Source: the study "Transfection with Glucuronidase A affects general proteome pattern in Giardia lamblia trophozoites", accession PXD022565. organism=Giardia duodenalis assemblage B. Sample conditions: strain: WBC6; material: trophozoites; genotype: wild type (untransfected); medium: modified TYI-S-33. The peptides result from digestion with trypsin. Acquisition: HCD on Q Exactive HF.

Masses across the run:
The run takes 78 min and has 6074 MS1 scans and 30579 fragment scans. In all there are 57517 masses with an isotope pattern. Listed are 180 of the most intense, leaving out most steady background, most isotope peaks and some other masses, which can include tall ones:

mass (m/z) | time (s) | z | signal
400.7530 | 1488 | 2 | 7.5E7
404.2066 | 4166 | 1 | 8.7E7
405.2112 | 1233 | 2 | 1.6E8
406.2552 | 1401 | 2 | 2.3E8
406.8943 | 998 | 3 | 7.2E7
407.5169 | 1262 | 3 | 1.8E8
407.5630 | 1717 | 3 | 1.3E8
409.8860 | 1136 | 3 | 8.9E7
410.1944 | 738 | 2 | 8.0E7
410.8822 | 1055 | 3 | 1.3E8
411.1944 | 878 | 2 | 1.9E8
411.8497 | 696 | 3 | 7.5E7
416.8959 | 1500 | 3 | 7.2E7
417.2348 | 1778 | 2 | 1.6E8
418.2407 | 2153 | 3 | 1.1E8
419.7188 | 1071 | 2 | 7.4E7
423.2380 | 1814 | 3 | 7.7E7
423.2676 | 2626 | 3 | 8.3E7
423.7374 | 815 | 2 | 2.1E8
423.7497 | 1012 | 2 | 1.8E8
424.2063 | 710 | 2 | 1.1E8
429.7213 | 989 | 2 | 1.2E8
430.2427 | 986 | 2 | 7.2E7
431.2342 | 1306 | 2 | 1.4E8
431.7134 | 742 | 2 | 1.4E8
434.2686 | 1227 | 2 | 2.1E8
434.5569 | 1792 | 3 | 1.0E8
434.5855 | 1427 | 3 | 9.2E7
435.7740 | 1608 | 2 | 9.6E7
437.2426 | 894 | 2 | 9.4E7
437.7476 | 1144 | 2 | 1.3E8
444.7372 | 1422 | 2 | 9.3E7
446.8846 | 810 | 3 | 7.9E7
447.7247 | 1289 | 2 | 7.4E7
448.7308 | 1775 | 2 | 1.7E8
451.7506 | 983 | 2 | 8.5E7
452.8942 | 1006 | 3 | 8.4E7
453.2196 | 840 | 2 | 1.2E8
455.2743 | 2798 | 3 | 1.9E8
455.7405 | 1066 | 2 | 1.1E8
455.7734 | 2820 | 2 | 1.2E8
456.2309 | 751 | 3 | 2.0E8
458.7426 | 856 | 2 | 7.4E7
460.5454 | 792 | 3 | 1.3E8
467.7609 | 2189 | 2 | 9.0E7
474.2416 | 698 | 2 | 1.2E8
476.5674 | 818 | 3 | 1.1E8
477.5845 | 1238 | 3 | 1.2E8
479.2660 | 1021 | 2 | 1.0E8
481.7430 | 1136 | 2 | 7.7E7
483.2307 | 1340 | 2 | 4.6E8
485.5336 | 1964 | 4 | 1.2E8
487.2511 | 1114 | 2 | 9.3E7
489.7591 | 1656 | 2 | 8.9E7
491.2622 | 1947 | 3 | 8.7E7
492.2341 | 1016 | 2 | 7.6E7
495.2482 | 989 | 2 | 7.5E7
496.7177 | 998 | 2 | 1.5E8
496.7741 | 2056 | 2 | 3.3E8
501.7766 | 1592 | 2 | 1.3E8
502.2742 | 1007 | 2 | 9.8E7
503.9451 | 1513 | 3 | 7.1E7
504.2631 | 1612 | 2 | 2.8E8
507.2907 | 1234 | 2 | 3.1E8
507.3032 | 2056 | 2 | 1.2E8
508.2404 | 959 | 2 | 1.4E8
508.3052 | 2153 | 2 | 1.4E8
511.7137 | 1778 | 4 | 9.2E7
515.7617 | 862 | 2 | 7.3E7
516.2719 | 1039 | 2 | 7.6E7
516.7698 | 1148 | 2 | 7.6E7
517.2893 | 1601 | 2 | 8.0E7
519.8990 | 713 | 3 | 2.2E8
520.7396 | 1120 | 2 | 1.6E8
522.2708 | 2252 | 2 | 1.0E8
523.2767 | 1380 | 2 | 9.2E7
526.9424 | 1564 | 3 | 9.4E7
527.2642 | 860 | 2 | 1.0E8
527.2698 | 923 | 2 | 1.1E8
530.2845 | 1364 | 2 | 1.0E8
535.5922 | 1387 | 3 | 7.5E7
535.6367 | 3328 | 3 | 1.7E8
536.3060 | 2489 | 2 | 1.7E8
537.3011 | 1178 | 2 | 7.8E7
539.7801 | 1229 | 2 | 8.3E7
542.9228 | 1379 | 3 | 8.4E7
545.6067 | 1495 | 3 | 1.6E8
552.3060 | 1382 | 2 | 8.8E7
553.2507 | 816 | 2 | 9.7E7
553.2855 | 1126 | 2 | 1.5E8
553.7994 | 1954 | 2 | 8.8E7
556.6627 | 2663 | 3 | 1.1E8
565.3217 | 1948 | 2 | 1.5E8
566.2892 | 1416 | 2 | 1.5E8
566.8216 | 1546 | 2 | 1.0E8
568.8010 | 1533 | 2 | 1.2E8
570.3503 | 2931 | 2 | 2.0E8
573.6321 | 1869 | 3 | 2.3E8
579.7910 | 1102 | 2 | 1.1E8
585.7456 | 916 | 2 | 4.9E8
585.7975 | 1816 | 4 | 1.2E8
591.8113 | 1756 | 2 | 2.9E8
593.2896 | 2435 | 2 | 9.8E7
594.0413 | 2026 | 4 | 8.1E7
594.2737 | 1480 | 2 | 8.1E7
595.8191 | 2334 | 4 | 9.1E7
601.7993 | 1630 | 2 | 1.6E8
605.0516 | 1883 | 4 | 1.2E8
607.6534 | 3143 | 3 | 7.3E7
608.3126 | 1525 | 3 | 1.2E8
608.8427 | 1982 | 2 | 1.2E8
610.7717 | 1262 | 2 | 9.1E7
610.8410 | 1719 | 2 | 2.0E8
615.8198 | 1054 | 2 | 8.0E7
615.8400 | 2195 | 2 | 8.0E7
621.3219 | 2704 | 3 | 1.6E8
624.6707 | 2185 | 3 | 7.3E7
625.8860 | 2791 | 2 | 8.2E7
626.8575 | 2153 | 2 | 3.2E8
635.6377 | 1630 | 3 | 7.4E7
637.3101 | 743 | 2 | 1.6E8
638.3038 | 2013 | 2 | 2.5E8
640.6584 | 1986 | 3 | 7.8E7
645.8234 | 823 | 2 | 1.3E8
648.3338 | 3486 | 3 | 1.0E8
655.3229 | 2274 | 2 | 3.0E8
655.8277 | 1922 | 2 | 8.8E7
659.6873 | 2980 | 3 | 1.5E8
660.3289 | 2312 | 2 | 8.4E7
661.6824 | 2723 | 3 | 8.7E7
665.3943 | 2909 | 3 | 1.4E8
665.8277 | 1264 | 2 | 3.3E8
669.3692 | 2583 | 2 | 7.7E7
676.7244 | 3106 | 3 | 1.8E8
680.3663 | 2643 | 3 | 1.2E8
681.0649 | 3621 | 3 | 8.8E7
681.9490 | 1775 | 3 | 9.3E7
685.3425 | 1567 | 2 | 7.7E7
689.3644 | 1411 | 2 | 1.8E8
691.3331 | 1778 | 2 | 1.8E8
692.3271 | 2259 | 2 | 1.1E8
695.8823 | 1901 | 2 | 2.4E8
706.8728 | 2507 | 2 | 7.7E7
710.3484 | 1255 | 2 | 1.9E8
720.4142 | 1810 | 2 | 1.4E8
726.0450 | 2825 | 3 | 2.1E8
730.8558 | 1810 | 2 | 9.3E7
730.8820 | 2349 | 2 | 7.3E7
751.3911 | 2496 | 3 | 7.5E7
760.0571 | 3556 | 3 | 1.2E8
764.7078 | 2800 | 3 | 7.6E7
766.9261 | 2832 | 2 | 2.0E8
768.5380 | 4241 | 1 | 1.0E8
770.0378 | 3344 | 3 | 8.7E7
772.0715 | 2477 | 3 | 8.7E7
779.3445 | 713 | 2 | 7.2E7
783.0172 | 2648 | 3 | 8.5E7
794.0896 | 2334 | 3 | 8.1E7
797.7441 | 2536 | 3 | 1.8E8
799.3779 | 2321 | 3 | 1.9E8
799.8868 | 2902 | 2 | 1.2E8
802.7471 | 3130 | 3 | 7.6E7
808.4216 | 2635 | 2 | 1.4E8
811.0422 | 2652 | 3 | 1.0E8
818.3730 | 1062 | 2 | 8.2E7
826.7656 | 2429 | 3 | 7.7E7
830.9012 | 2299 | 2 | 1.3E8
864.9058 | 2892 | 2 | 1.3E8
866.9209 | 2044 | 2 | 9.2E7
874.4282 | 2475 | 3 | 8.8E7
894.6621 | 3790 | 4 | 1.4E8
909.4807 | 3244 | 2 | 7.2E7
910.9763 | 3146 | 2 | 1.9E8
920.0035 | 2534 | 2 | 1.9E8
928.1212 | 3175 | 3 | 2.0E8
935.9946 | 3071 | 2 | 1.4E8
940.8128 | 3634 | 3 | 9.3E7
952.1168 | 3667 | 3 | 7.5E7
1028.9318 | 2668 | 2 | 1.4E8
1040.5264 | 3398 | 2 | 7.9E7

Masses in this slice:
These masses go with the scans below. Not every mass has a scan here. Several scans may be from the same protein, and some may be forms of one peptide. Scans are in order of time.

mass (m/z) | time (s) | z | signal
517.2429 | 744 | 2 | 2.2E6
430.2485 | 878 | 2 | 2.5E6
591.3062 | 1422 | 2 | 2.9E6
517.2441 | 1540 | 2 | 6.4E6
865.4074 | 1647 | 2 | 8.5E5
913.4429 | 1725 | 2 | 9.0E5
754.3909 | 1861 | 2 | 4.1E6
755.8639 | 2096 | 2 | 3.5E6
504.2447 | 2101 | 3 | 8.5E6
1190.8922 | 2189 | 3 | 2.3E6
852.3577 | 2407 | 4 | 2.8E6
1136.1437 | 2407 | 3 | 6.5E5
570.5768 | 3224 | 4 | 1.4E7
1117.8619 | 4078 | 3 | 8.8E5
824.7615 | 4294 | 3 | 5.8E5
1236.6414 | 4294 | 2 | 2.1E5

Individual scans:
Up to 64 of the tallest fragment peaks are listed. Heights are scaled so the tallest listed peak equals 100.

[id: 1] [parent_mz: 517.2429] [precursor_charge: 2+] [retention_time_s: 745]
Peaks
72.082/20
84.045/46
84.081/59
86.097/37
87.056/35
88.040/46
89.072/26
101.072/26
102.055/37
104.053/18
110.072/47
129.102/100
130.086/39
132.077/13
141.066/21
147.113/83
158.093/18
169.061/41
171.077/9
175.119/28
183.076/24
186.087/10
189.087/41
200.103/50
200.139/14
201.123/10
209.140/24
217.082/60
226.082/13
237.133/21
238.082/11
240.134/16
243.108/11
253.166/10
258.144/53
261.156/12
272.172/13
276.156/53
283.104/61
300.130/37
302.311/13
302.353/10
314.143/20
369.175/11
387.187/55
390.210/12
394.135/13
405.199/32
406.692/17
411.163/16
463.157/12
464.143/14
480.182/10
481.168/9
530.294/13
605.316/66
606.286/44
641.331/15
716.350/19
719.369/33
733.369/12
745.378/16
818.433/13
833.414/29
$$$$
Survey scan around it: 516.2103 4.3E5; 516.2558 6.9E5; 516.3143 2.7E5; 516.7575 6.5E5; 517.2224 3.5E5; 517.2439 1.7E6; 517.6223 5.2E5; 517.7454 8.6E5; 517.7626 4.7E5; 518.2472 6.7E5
Assigned peaks: 84.045 is Imm-E-H2O, 84.081 is Imm-K-NH3, 86.097 is Imm-L/I, 87.056 is Imm-N, 101.072 is Imm-Q, 102.055 is a1, 129.102 is y1-H2O, 130.086 is y1-NH3, 147.113 is y1, 169.061 is b2-H2O, 258.144 is y2-H2O, 276.156 is y2, 283.104 is b3-H2O, 300.130 is internal-GNQ, 387.187 is y3-H2O, 405.199 is y3, 411.163 is b4-H2O, 605.316 is y5, 716.350 is y6-NH3, 733.369 is y6
Putative IDs:
- EGNQSLEEK | secure
Source protein: Kinesin motor domain protein/ Kinesin-3 (QR46_0546, A0A132P0E9)

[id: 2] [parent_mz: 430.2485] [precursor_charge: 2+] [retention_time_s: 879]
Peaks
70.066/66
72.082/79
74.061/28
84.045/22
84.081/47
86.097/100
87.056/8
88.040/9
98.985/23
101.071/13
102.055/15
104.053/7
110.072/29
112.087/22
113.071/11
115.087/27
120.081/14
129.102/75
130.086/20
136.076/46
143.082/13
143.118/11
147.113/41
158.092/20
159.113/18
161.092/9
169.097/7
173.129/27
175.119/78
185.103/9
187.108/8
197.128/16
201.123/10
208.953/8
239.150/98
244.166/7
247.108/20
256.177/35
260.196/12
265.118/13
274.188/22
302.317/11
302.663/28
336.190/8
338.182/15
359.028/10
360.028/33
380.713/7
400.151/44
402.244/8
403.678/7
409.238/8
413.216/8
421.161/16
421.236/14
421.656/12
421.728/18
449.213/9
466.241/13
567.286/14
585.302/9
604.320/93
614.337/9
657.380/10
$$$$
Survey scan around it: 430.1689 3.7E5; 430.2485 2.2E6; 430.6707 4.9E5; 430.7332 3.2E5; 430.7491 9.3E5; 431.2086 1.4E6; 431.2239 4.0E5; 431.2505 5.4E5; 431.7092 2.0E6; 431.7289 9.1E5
Assigned peaks: 70.066 is Imm-P, 72.082 is Imm-V, 87.056 is Imm-N, 112.087 is Imm-R-NH3, 120.081 is Imm-F, 158.092 is y1-NH3, 175.119 is y1, 239.150 is b2-NH3, 256.177 is b2, 302.663 is y5(2+), 380.713 is y6(2+), 604.320 is y5, 614.337 is b5
Putative IDs:
- VRPFNAR | probable
Source protein: Kinesin motor domain protein/ Kinesin-3 (QR46_0546, A0A132P0E9)

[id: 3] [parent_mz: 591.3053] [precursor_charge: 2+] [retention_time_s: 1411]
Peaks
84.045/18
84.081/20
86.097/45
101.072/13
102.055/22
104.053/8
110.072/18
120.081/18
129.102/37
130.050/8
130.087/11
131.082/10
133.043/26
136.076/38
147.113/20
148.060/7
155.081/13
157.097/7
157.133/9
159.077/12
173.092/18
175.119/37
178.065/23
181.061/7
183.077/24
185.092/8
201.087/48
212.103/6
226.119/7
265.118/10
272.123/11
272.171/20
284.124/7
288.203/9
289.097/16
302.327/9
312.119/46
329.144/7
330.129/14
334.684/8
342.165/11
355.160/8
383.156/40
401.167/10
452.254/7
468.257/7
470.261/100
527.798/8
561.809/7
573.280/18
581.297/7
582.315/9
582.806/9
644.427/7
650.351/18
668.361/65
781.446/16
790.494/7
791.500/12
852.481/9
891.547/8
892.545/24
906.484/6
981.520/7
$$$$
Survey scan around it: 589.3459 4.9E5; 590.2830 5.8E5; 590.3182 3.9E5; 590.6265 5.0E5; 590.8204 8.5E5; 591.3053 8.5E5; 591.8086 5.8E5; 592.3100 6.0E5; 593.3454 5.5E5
Assigned peaks: 84.045 is Imm-E-H2O, 84.081 is Imm-K-NH3, 86.097 is Imm-L/I, 102.055 is a1, 129.102 is y1-H2O, 130.087 is y1-NH3, 147.113 is y1, 173.092 is a2, 183.077 is b2-H2O, 201.087 is b2, 272.123 is internal-AEA, 312.119 is b3-H2O, 330.129 is b3, 334.684 is y6(2+), 383.156 is b4-H2O, 401.167 is b4, 452.254 is y4-H2O, 470.261 is y4, 650.351 is y6-H2O, 668.361 is y6, 781.446 is y7, 852.481 is y8, 981.520 is y9
Putative IDs:
- EAEALPTPPEK | secure
Source protein: Tubulin-specific chaperone A (QR46_1608, A0A132NWD1)

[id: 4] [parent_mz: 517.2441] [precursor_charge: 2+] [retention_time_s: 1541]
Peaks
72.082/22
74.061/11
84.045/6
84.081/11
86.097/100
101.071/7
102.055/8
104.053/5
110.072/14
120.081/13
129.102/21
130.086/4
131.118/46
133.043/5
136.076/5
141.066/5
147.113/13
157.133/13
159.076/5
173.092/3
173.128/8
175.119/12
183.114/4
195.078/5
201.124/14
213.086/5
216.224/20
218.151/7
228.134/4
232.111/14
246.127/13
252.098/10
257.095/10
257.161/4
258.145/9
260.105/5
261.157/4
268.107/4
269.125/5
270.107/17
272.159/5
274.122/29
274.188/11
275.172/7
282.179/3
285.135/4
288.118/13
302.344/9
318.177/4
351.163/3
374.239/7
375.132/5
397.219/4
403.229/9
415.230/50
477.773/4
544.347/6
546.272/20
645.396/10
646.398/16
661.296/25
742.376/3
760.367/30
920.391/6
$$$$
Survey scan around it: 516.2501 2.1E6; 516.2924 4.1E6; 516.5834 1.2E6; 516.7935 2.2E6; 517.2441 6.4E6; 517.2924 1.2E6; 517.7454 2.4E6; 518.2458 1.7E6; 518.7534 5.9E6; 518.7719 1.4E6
Assigned peaks: 72.082 is Imm-V, 84.081 is Imm-K-NH3, 86.097 is Imm-L/I, 104.053 is Imm-M, 129.102 is y1-H2O, 130.086 is y1-NH3, 133.043 is Imm-C(cam), 147.113 is y1, 232.111 is internal-C[Carbamidomethyl]V-CO, 246.127 is a2, 260.105 is internal-C[Carbamidomethyl]V, 261.157 is y3, 269.125 is internal-PGGG, 274.122 is b2, 318.177 is y4, 375.132 is internal-C[Carbamidomethyl]VD, 415.230 is y5, 546.272 is y6, 661.296 is y7, 760.367 is y8, 920.391 is y9
Putative IDs:
- LC[Carbamidomethyl]VDMPGGGK | secure
Source protein: Kinesin motor domain protein/ Kinesin-3 (QR46_0546, A0A132P0E9)

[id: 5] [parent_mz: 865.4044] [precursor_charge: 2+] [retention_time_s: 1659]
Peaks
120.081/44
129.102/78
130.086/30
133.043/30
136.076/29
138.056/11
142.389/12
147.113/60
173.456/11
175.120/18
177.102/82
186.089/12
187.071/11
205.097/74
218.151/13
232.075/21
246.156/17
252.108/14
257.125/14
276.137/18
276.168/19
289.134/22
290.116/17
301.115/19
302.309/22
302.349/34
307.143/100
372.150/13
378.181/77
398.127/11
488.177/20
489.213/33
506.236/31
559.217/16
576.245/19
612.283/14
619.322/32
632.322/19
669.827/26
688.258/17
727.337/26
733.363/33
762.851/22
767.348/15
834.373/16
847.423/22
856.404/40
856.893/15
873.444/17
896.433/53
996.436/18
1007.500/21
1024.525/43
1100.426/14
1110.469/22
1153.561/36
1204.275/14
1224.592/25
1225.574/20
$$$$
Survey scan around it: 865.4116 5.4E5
Assigned peaks: nothing assigned
Putative IDs: no confident match

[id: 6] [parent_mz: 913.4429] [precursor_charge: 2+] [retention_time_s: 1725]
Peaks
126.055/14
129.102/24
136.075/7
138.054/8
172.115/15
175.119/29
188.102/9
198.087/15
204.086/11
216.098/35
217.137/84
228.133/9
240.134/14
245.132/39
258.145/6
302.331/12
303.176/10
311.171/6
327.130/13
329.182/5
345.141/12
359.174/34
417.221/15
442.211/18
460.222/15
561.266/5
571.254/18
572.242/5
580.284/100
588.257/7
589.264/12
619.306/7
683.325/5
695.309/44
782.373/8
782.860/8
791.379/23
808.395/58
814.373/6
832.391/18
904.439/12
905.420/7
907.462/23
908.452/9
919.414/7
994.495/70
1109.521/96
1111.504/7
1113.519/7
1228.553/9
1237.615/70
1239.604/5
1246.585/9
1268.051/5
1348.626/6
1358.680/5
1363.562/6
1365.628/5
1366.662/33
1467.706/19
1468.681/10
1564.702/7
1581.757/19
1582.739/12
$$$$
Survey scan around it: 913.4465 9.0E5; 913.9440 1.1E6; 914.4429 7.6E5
Assigned peaks: 136.075 is Imm-Y, 175.119 is y1, 188.102 is internal-NT-CO, 198.087 is internal-NT-H2O, 216.098 is internal-NT, 217.137 is a2, 228.133 is internal-IN, 240.134 is internal-EK-H2O, 245.132 is b2, 258.145 is internal-EK, 303.176 is y3, 311.171 is internal-INT-H2O, 327.130 is internal-NTE-H2O, 329.182 is internal-INT, 345.141 is internal-NTE, 359.174 is b3, 417.221 is y4, 442.211 is b4-H2O, 460.222 is b4, 561.266 is a5, 571.254 is b5-H2O, 572.242 is b5-NH3, 580.284 is y5, 589.264 is b5, 619.306 is y11(2+), 695.309 is y6, 782.373 is y14-H2O(2+), 782.860 is y14-NH3(2+), 791.379 is y14(2+), 808.395 is y7, 814.373 is b7-H2O, 832.391 is b7, 904.439 is parent-H2O(2+), 907.462 is y8, 919.414 is b8, 994.495 is y9, 1109.521 is y10, 1237.615 is y11, 1366.662 is y12, 1467.706 is y13, 1581.757 is y14
Putative IDs:
- MINTEKDSVLDYNGAR | secure

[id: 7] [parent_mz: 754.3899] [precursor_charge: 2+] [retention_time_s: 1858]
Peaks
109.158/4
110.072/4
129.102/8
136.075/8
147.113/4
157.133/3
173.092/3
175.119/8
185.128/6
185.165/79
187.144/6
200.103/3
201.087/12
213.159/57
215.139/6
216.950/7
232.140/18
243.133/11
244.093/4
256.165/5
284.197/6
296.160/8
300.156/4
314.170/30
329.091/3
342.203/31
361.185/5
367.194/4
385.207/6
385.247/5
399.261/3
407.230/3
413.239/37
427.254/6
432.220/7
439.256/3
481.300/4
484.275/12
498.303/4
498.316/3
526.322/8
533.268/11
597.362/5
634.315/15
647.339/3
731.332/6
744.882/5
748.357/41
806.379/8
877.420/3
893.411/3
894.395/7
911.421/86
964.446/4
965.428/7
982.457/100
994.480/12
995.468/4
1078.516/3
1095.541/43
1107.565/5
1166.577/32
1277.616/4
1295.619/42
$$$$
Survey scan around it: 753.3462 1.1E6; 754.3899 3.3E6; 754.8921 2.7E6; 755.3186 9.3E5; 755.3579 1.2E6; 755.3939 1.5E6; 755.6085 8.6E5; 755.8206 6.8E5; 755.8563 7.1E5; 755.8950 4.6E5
Assigned peaks: 136.075 is Imm-Y, 157.133 is internal-AL-CO, 173.092 is internal-TA, 175.119 is y1, 185.128 is internal-AL, 185.165 is a2, 201.087 is internal-EA, 213.159 is b2, 215.139 is internal-IE-CO, 232.140 is y2, 243.133 is internal-IE, 256.165 is internal-ALA, 296.160 is internal-IEA-H2O, 314.170 is internal-IEA, 342.203 is b3, 361.185 is y3, 385.207 is internal-EALA, 385.247 is a4, 413.239 is b4, 427.254 is internal-IEAL, 432.220 is y4, 526.322 is b5, 533.268 is y5, 597.362 is b6, 634.315 is y6, 731.332 is y7-NH3, 748.357 is y7, 893.411 is y8-H2O, 894.395 is y8-NH3, 911.421 is y8, 964.446 is y9-H2O, 965.428 is y9-NH3, 982.457 is y9, 1078.516 is y10-NH3, 1095.541 is y10, 1166.577 is y11, 1277.616 is y12-H2O, 1295.619 is y12
Putative IDs:
- VIEALAYNTTAEGR | secure
Source protein: Kinesin motor domain protein/ Kinesin-3 (QR46_0546, A0A132P0E9)

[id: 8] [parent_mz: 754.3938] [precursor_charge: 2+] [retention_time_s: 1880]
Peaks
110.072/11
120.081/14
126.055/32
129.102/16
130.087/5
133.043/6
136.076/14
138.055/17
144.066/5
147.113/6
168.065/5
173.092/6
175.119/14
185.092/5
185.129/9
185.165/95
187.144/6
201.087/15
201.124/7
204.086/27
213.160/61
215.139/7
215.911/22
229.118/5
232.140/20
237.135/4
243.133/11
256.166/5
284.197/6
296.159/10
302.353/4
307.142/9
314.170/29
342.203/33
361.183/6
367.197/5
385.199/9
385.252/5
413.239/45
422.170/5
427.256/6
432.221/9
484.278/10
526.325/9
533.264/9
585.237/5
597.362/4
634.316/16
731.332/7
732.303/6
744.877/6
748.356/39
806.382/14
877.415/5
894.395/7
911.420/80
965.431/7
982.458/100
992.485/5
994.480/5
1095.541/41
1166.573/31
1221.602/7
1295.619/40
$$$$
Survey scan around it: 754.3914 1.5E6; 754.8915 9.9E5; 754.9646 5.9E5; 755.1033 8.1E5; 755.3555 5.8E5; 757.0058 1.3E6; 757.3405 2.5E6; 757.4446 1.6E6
The same precursor as scan 7 and at about the same time. Shared peaks include scan 7's y5, y6, y7, y8, y9, y10, y11 and y12.
Assigned peaks: 136.076 is Imm-Y, 173.092 is internal-TA, 175.119 is y1, 185.129 is internal-AL, 185.165 is a2, 201.087 is internal-EA, 213.160 is b2, 215.139 is internal-IE-CO, 232.140 is y2, 243.133 is internal-IE, 256.166 is internal-ALA, 296.159 is internal-IEA-H2O, 314.170 is internal-IEA, 342.203 is b3, 361.183 is y3, 413.239 is b4, 427.256 is internal-IEAL, 432.221 is y4, 526.325 is b5, 533.264 is y5, 597.362 is b6, 634.316 is y6, 731.332 is y7-NH3, 748.356 is y7, 894.395 is y8-NH3, 911.420 is y8, 965.431 is y9-NH3, 982.458 is y9, 1095.541 is y10, 1166.573 is y11, 1295.619 is y12
Putative IDs:
- VIEALAYNTTAEGR | secure
Source protein: Kinesin motor domain protein/ Kinesin-3 (QR46_0546, A0A132P0E9)

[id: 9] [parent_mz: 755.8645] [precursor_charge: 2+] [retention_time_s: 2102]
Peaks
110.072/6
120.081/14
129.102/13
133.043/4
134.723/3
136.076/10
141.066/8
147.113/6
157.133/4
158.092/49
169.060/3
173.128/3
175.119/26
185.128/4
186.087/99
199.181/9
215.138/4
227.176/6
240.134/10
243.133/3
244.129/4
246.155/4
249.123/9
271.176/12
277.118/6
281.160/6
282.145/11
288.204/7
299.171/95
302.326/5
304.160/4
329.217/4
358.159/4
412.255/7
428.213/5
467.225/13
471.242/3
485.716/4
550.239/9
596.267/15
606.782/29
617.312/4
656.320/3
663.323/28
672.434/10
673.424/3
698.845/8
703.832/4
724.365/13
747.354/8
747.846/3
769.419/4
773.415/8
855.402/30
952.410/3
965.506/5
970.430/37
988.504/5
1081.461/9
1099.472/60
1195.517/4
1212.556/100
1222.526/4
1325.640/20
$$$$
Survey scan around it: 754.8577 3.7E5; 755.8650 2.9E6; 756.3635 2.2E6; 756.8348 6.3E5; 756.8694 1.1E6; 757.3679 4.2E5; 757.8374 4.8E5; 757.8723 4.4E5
Assigned peaks: 136.076 is Imm-Y, 157.133 is internal-AI-CO, 158.092 is a2, 169.060 is b2-NH3, 175.119 is y1, 185.128 is internal-AI, 186.087 is b2, 199.181 is internal-IL-CO, 215.138 is internal-LE-CO, 227.176 is internal-IL, 243.133 is internal-LE, 271.176 is a3, 281.160 is b3-H2O, 282.145 is b3-NH3, 299.171 is b3, 304.160 is y2, 358.159 is internal-LED, 412.255 is b4, 467.225 is y3, 471.242 is internal-ILED, 485.716 is y7(2+), 550.239 is y8(2+), 596.267 is y4, 606.782 is y9(2+), 656.320 is b6, 663.323 is y10(2+), 698.845 is y11(2+), 724.365 is y5, 747.354 is parent-NH3(2+), 855.402 is y6, 952.410 is y7-H2O, 970.430 is y7, 1081.461 is y8-H2O, 1099.472 is y8, 1212.556 is y9, 1325.640 is y10
Putative IDs:
- NAILEDMKEYER | secure

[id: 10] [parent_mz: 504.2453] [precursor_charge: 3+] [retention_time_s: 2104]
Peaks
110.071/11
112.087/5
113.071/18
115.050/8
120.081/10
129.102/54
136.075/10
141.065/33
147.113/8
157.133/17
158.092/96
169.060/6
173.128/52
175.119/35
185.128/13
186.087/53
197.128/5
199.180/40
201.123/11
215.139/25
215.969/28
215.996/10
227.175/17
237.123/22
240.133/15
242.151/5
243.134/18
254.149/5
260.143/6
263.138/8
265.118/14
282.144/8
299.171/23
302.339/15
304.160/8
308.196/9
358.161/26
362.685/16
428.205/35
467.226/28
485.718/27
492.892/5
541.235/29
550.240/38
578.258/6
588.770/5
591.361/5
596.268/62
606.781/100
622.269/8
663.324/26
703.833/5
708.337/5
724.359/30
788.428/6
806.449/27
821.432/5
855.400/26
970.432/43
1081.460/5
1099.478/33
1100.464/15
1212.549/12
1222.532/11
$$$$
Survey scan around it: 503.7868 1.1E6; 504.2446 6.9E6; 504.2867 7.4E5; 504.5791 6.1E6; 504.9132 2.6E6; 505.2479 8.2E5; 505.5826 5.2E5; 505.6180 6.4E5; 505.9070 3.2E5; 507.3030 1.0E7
The same neutral mass as scan 9, at another charge and at about the same time. Recurring here: scan 9's y6, y7, y7(2+), y8, y8(2+), y9, y9(2+) and y10(2+).
Assigned peaks: 112.087 is Imm-R-NH3, 136.075 is Imm-Y, 157.133 is internal-AI-CO, 158.092 is a2, 169.060 is b2-NH3, 175.119 is y1, 185.128 is internal-AI, 186.087 is b2, 199.180 is internal-IL-CO, 215.139 is internal-LE-CO, 227.175 is internal-IL, 243.134 is internal-LE, 260.143 is internal-MK, 282.144 is b3-NH3, 299.171 is b3, 304.160 is y2, 358.161 is internal-LED, 362.685 is y5(2+), 428.205 is y6(2+), 467.226 is y3, 485.718 is y7(2+), 541.235 is y8-H2O(2+), 550.240 is y8(2+), 578.258 is y4-H2O, 596.268 is y4, 606.781 is y9(2+), 663.324 is y10(2+), 724.359 is y5, 855.400 is y6, 970.432 is y7, 1081.460 is y8-H2O, 1099.478 is y8, 1212.549 is y9
Putative IDs:
- NAILEDMKEYER | secure

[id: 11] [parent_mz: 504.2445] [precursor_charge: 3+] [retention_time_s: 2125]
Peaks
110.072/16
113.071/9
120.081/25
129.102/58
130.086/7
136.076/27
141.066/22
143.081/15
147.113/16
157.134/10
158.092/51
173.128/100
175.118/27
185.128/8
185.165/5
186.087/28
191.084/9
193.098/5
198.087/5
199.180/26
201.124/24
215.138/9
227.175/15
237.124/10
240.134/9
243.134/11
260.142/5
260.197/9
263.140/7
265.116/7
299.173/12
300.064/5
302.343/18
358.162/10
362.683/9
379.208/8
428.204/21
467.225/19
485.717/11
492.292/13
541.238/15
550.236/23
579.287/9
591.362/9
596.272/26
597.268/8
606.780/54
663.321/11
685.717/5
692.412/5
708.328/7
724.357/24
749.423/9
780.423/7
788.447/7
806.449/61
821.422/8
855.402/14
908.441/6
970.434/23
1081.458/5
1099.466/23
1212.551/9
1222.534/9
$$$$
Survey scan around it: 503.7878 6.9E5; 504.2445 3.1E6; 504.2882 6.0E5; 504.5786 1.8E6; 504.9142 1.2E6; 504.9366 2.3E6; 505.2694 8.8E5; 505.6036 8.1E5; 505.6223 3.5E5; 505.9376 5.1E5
The same precursor as scan 10 and at about the same time. Shared peaks include scan 10's y6(2+), y7, y7(2+), y8, y8(2+), y9, y9(2+) and y10(2+).
Assigned peaks: 136.076 is Imm-Y, 157.134 is internal-AI-CO, 158.092 is a2, 175.118 is y1, 185.128 is internal-AI, 186.087 is b2, 199.180 is internal-IL-CO, 215.138 is internal-LE-CO, 227.175 is internal-IL, 243.134 is internal-LE, 260.142 is internal-MK, 299.173 is b3, 358.162 is internal-LED, 362.683 is y5(2+), 428.204 is y6(2+), 467.225 is y3, 485.717 is y7(2+), 541.238 is y8-H2O(2+), 550.236 is y8(2+), 596.272 is y4, 606.780 is y9(2+), 663.321 is y10(2+), 724.357 is y5, 855.402 is y6, 970.434 is y7, 1081.458 is y8-H2O, 1099.466 is y8, 1212.551 is y9
Putative IDs:
- NAILEDMKEYER | secure

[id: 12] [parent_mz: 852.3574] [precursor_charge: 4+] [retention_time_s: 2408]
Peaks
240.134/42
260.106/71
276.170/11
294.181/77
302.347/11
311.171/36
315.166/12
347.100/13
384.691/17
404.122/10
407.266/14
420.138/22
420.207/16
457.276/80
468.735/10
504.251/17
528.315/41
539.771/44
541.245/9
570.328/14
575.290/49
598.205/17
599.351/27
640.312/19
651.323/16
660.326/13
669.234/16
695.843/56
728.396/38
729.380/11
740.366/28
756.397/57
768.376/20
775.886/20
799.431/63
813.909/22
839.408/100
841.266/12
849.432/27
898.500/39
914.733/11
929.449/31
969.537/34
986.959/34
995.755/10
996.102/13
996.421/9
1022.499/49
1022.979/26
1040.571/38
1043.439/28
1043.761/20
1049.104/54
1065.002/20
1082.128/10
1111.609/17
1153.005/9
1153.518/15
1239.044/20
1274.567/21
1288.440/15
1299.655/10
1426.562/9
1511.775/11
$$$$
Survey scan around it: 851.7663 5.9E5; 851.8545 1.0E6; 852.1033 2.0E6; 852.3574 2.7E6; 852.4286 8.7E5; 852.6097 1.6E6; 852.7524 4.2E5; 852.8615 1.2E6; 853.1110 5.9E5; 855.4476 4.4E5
Assigned peaks: 260.106 is b2, 276.170 is y2-H2O, 294.181 is y2, 347.100 is internal-C[Carbamidomethyl]AD, 404.122 is internal-C[Carbamidomethyl]NE, 407.266 is y3, 420.138 is b3, 570.328 is y4, 756.397 is y12(2+), 813.909 is y13(2+), 849.432 is y14(2+), 914.733 is y24(3+), 929.449 is y15(2+), 986.959 is y16(2+), 995.755 is y26(3+), 1049.104 is y27(3+), 1082.128 is y28(3+), 1153.005 is y19(2+), 1239.044 is y21(2+), 1274.567 is y22(2+), 1511.775 is y12
Putative IDs:
- C[Carbamidomethyl]VC[Carbamidomethyl]NEGHAGDTC[Carbamidomethyl]ADC[Carbamidomethyl]ADGYIRPPEEYIFK selected as M+2 | probable
- C[Carbamidomethyl]VC[Carbamidomethyl]N[Deamidated]EGHAGDTC[Carbamidomethyl]ADC[Carbamidomethyl]ADGYIRPPEEYIFK selected as M+1 | outside chance
The extra dalton could be deamidation or an isotope peak.

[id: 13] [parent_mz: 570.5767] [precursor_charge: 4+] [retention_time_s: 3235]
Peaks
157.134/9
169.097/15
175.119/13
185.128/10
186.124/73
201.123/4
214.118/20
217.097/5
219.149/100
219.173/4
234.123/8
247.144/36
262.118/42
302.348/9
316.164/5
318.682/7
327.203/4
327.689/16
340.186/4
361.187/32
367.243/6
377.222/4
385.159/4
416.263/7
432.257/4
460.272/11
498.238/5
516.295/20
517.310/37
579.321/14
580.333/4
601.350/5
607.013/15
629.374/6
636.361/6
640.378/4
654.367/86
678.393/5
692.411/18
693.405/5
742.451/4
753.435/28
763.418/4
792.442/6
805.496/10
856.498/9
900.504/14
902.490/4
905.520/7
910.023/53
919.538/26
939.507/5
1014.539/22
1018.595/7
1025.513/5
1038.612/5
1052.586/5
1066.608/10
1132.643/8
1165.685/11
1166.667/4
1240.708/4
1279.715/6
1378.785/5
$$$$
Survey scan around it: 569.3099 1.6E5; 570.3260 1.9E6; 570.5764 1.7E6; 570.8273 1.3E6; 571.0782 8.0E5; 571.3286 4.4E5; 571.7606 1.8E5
Assigned peaks: 175.119 is y1, 186.124 is internal-NV-CO, 214.118 is internal-NV, 219.149 is a2, 234.123 is internal-FN-CO, 247.144 is b2, 262.118 is internal-FN, 318.682 is y5-H2O(2+), 327.689 is y5(2+), 361.187 is b3, 367.243 is internal-PLR, 377.222 is y6(2+), 416.263 is y3, 517.310 is y4, 579.321 is internal-PLRPD, 607.013 is y15(3+), 636.361 is y5-H2O, 654.367 is y5, 692.411 is internal-PLRPDI, 753.435 is y6, 900.504 is y7, 910.023 is y15(2+), 1014.539 is y8, 1052.586 is b18(2+), 1240.708 is y10, 1378.785 is b12
Putative IDs:
- VFNVPLRPDIINFVHTQLR selected as M+1 | probable

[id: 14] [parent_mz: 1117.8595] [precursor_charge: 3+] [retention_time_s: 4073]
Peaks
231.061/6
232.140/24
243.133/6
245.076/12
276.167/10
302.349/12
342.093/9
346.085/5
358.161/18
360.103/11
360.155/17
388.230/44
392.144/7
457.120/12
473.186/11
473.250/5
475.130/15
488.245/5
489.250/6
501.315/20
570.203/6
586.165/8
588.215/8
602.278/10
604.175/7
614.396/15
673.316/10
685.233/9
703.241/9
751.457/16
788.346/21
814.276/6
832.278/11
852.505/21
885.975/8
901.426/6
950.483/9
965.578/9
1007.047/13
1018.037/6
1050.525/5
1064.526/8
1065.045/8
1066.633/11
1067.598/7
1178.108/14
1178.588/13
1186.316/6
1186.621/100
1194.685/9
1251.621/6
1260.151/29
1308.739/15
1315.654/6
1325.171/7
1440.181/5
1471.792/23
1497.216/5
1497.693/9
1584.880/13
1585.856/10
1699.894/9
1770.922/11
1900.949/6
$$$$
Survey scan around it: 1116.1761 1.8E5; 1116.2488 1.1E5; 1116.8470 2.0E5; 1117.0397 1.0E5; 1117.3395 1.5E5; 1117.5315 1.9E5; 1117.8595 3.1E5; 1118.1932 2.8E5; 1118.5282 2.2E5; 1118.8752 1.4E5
Assigned peaks: 231.061 is internal-DD, 232.140 is y2, 243.133 is internal-LE, 245.076 is internal-ED, 342.093 is internal-EDD-H2O, 346.085 is internal-DDD, 358.161 is b3, 360.103 is internal-EDD, 360.155 is internal-PFD, 388.230 is y4, 392.144 is internal-DEF, 473.186 is b4, 475.130 is internal-EDDD, 501.315 is y5, 570.203 is b5-H2O, 588.215 is b5, 602.278 is internal-PFDLE, 614.396 is y6, 673.316 is internal-PFDLEA, 685.233 is b6-H2O, 703.241 is b6, 751.457 is y7, 814.276 is b7-H2O, 832.278 is b7, 852.505 is y8, 885.975 is y16(2+), 950.483 is y17(2+), 965.578 is y9, 1007.047 is y18(2+), 1066.633 is y10, 1178.108 is y21-NH3(2+), 1186.621 is y21(2+), 1194.685 is y11, 1251.621 is y22-NH3(2+), 1260.151 is y22(2+), 1308.739 is y12, 1315.654 is y23-H2O(2+), 1471.792 is y13, 1497.216 is y26(2+), 1584.880 is y14, 1699.894 is y15, 1770.922 is y16
Putative IDs:
- DLEDDDEFPFDLEADIYNQTLTHLIGVGR selected as M+1 | secure
Source protein: Kinesin motor domain protein/ Kinesin-3 (QR46_0546, A0A132P0E9)

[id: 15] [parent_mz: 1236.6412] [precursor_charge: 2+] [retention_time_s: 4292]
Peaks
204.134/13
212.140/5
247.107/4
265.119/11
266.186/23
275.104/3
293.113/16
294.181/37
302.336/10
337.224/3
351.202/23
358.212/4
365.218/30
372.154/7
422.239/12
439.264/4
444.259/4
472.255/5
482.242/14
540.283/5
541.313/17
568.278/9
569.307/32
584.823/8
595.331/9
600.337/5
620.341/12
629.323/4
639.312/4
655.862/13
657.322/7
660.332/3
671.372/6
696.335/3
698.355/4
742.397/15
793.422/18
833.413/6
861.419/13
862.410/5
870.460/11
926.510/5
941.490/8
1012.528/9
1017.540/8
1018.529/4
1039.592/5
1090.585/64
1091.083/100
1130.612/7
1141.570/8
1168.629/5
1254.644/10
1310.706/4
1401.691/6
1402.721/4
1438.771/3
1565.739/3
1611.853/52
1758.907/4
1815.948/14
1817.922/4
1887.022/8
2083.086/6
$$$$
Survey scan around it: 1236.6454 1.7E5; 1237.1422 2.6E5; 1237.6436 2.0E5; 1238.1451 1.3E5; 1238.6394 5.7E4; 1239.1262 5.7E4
Assigned peaks: 204.134 is y2, 265.119 is a2, 275.104 is b2-H2O, 293.113 is b2, 294.181 is internal-PPV, 351.202 is y3, 358.212 is internal-FPL, 365.218 is internal-PPVA, 372.154 is b3-H2O, 422.239 is internal-PPVAG, 472.255 is internal-PVAGF, 482.242 is y4, 568.278 is b5-H2O, 569.307 is internal-PPVAGF, 595.331 is y5, 600.337 is internal-PLFLE, 639.312 is b6-H2O, 657.322 is b6, 671.372 is internal-PLFLEA, 696.335 is b7-H2O, 742.397 is y6, 833.413 is a8, 861.419 is b8, 870.460 is y7, 941.490 is y8, 1012.528 is y9, 1090.585 is y20(2+), 1091.083 is y20(2+) isotope, 1141.570 is y10, 1254.644 is y11, 1611.853 is y14, 1758.907 is y15, 1815.948 is y16, 2083.086 is y19
Putative IDs:
- EYPPVAGFPLFLEAAQFLMFGK | secure

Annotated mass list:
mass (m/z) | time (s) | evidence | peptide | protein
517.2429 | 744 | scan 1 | EGNQSLEEK | Kinesin motor domain protein/ Kinesin-3 (A0A132P0E9)
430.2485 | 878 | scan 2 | VRPFNAR | Kinesin motor domain protein/ Kinesin-3 (A0A132P0E9)
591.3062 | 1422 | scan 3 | EAEALPTPPEK | Tubulin-specific chaperone A (A0A132NWD1)
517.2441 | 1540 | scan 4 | LC[Carbamidomethyl]VDMPGGGK | Kinesin motor domain protein/ Kinesin-3 (A0A132P0E9)
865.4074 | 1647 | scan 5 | unknown | -
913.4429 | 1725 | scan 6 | MINTEKDSVLDYNGAR | -
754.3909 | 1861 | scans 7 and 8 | VIEALAYNTTAEGR | Kinesin motor domain protein/ Kinesin-3 (A0A132P0E9)
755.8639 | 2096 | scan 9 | NAILEDMKEYER | -
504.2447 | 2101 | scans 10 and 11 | NAILEDMKEYER | -
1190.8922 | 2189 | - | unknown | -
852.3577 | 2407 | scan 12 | C[Carbamidomethyl]VC[Carbamidomethyl]NEGHAGDTC[Carbamidomethyl]ADC[Carbamidomethyl]ADGYIRPPEEYIFK selected as M+2 | -
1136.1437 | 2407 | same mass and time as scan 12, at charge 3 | C[Carbamidomethyl]VC[Carbamidomethyl]NEGHAGDTC[Carbamidomethyl]ADC[Carbamidomethyl]ADGYIRPPEEYIFK selected as M+2 | -
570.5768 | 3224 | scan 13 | VFNVPLRPDIINFVHTQLR selected as M+1 | -
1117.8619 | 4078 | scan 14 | DLEDDDEFPFDLEADIYNQTLTHLIGVGR selected as M+1 | Kinesin motor domain protein/ Kinesin-3 (A0A132P0E9)
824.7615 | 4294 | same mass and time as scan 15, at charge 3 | EYPPVAGFPLFLEAAQFLMFGK | -
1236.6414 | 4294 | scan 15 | EYPPVAGFPLFLEAAQFLMFGK | -

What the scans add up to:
- Scans 1, 2, 4, 7, 8 and 14: 5 peptides of Kinesin motor domain protein/ Kinesin-3 (QR46_0546, A0A132P0E9). These scans cover residues 12-18, 26-35, 282-295, 415-423 and 822-850 of its 1093 residues.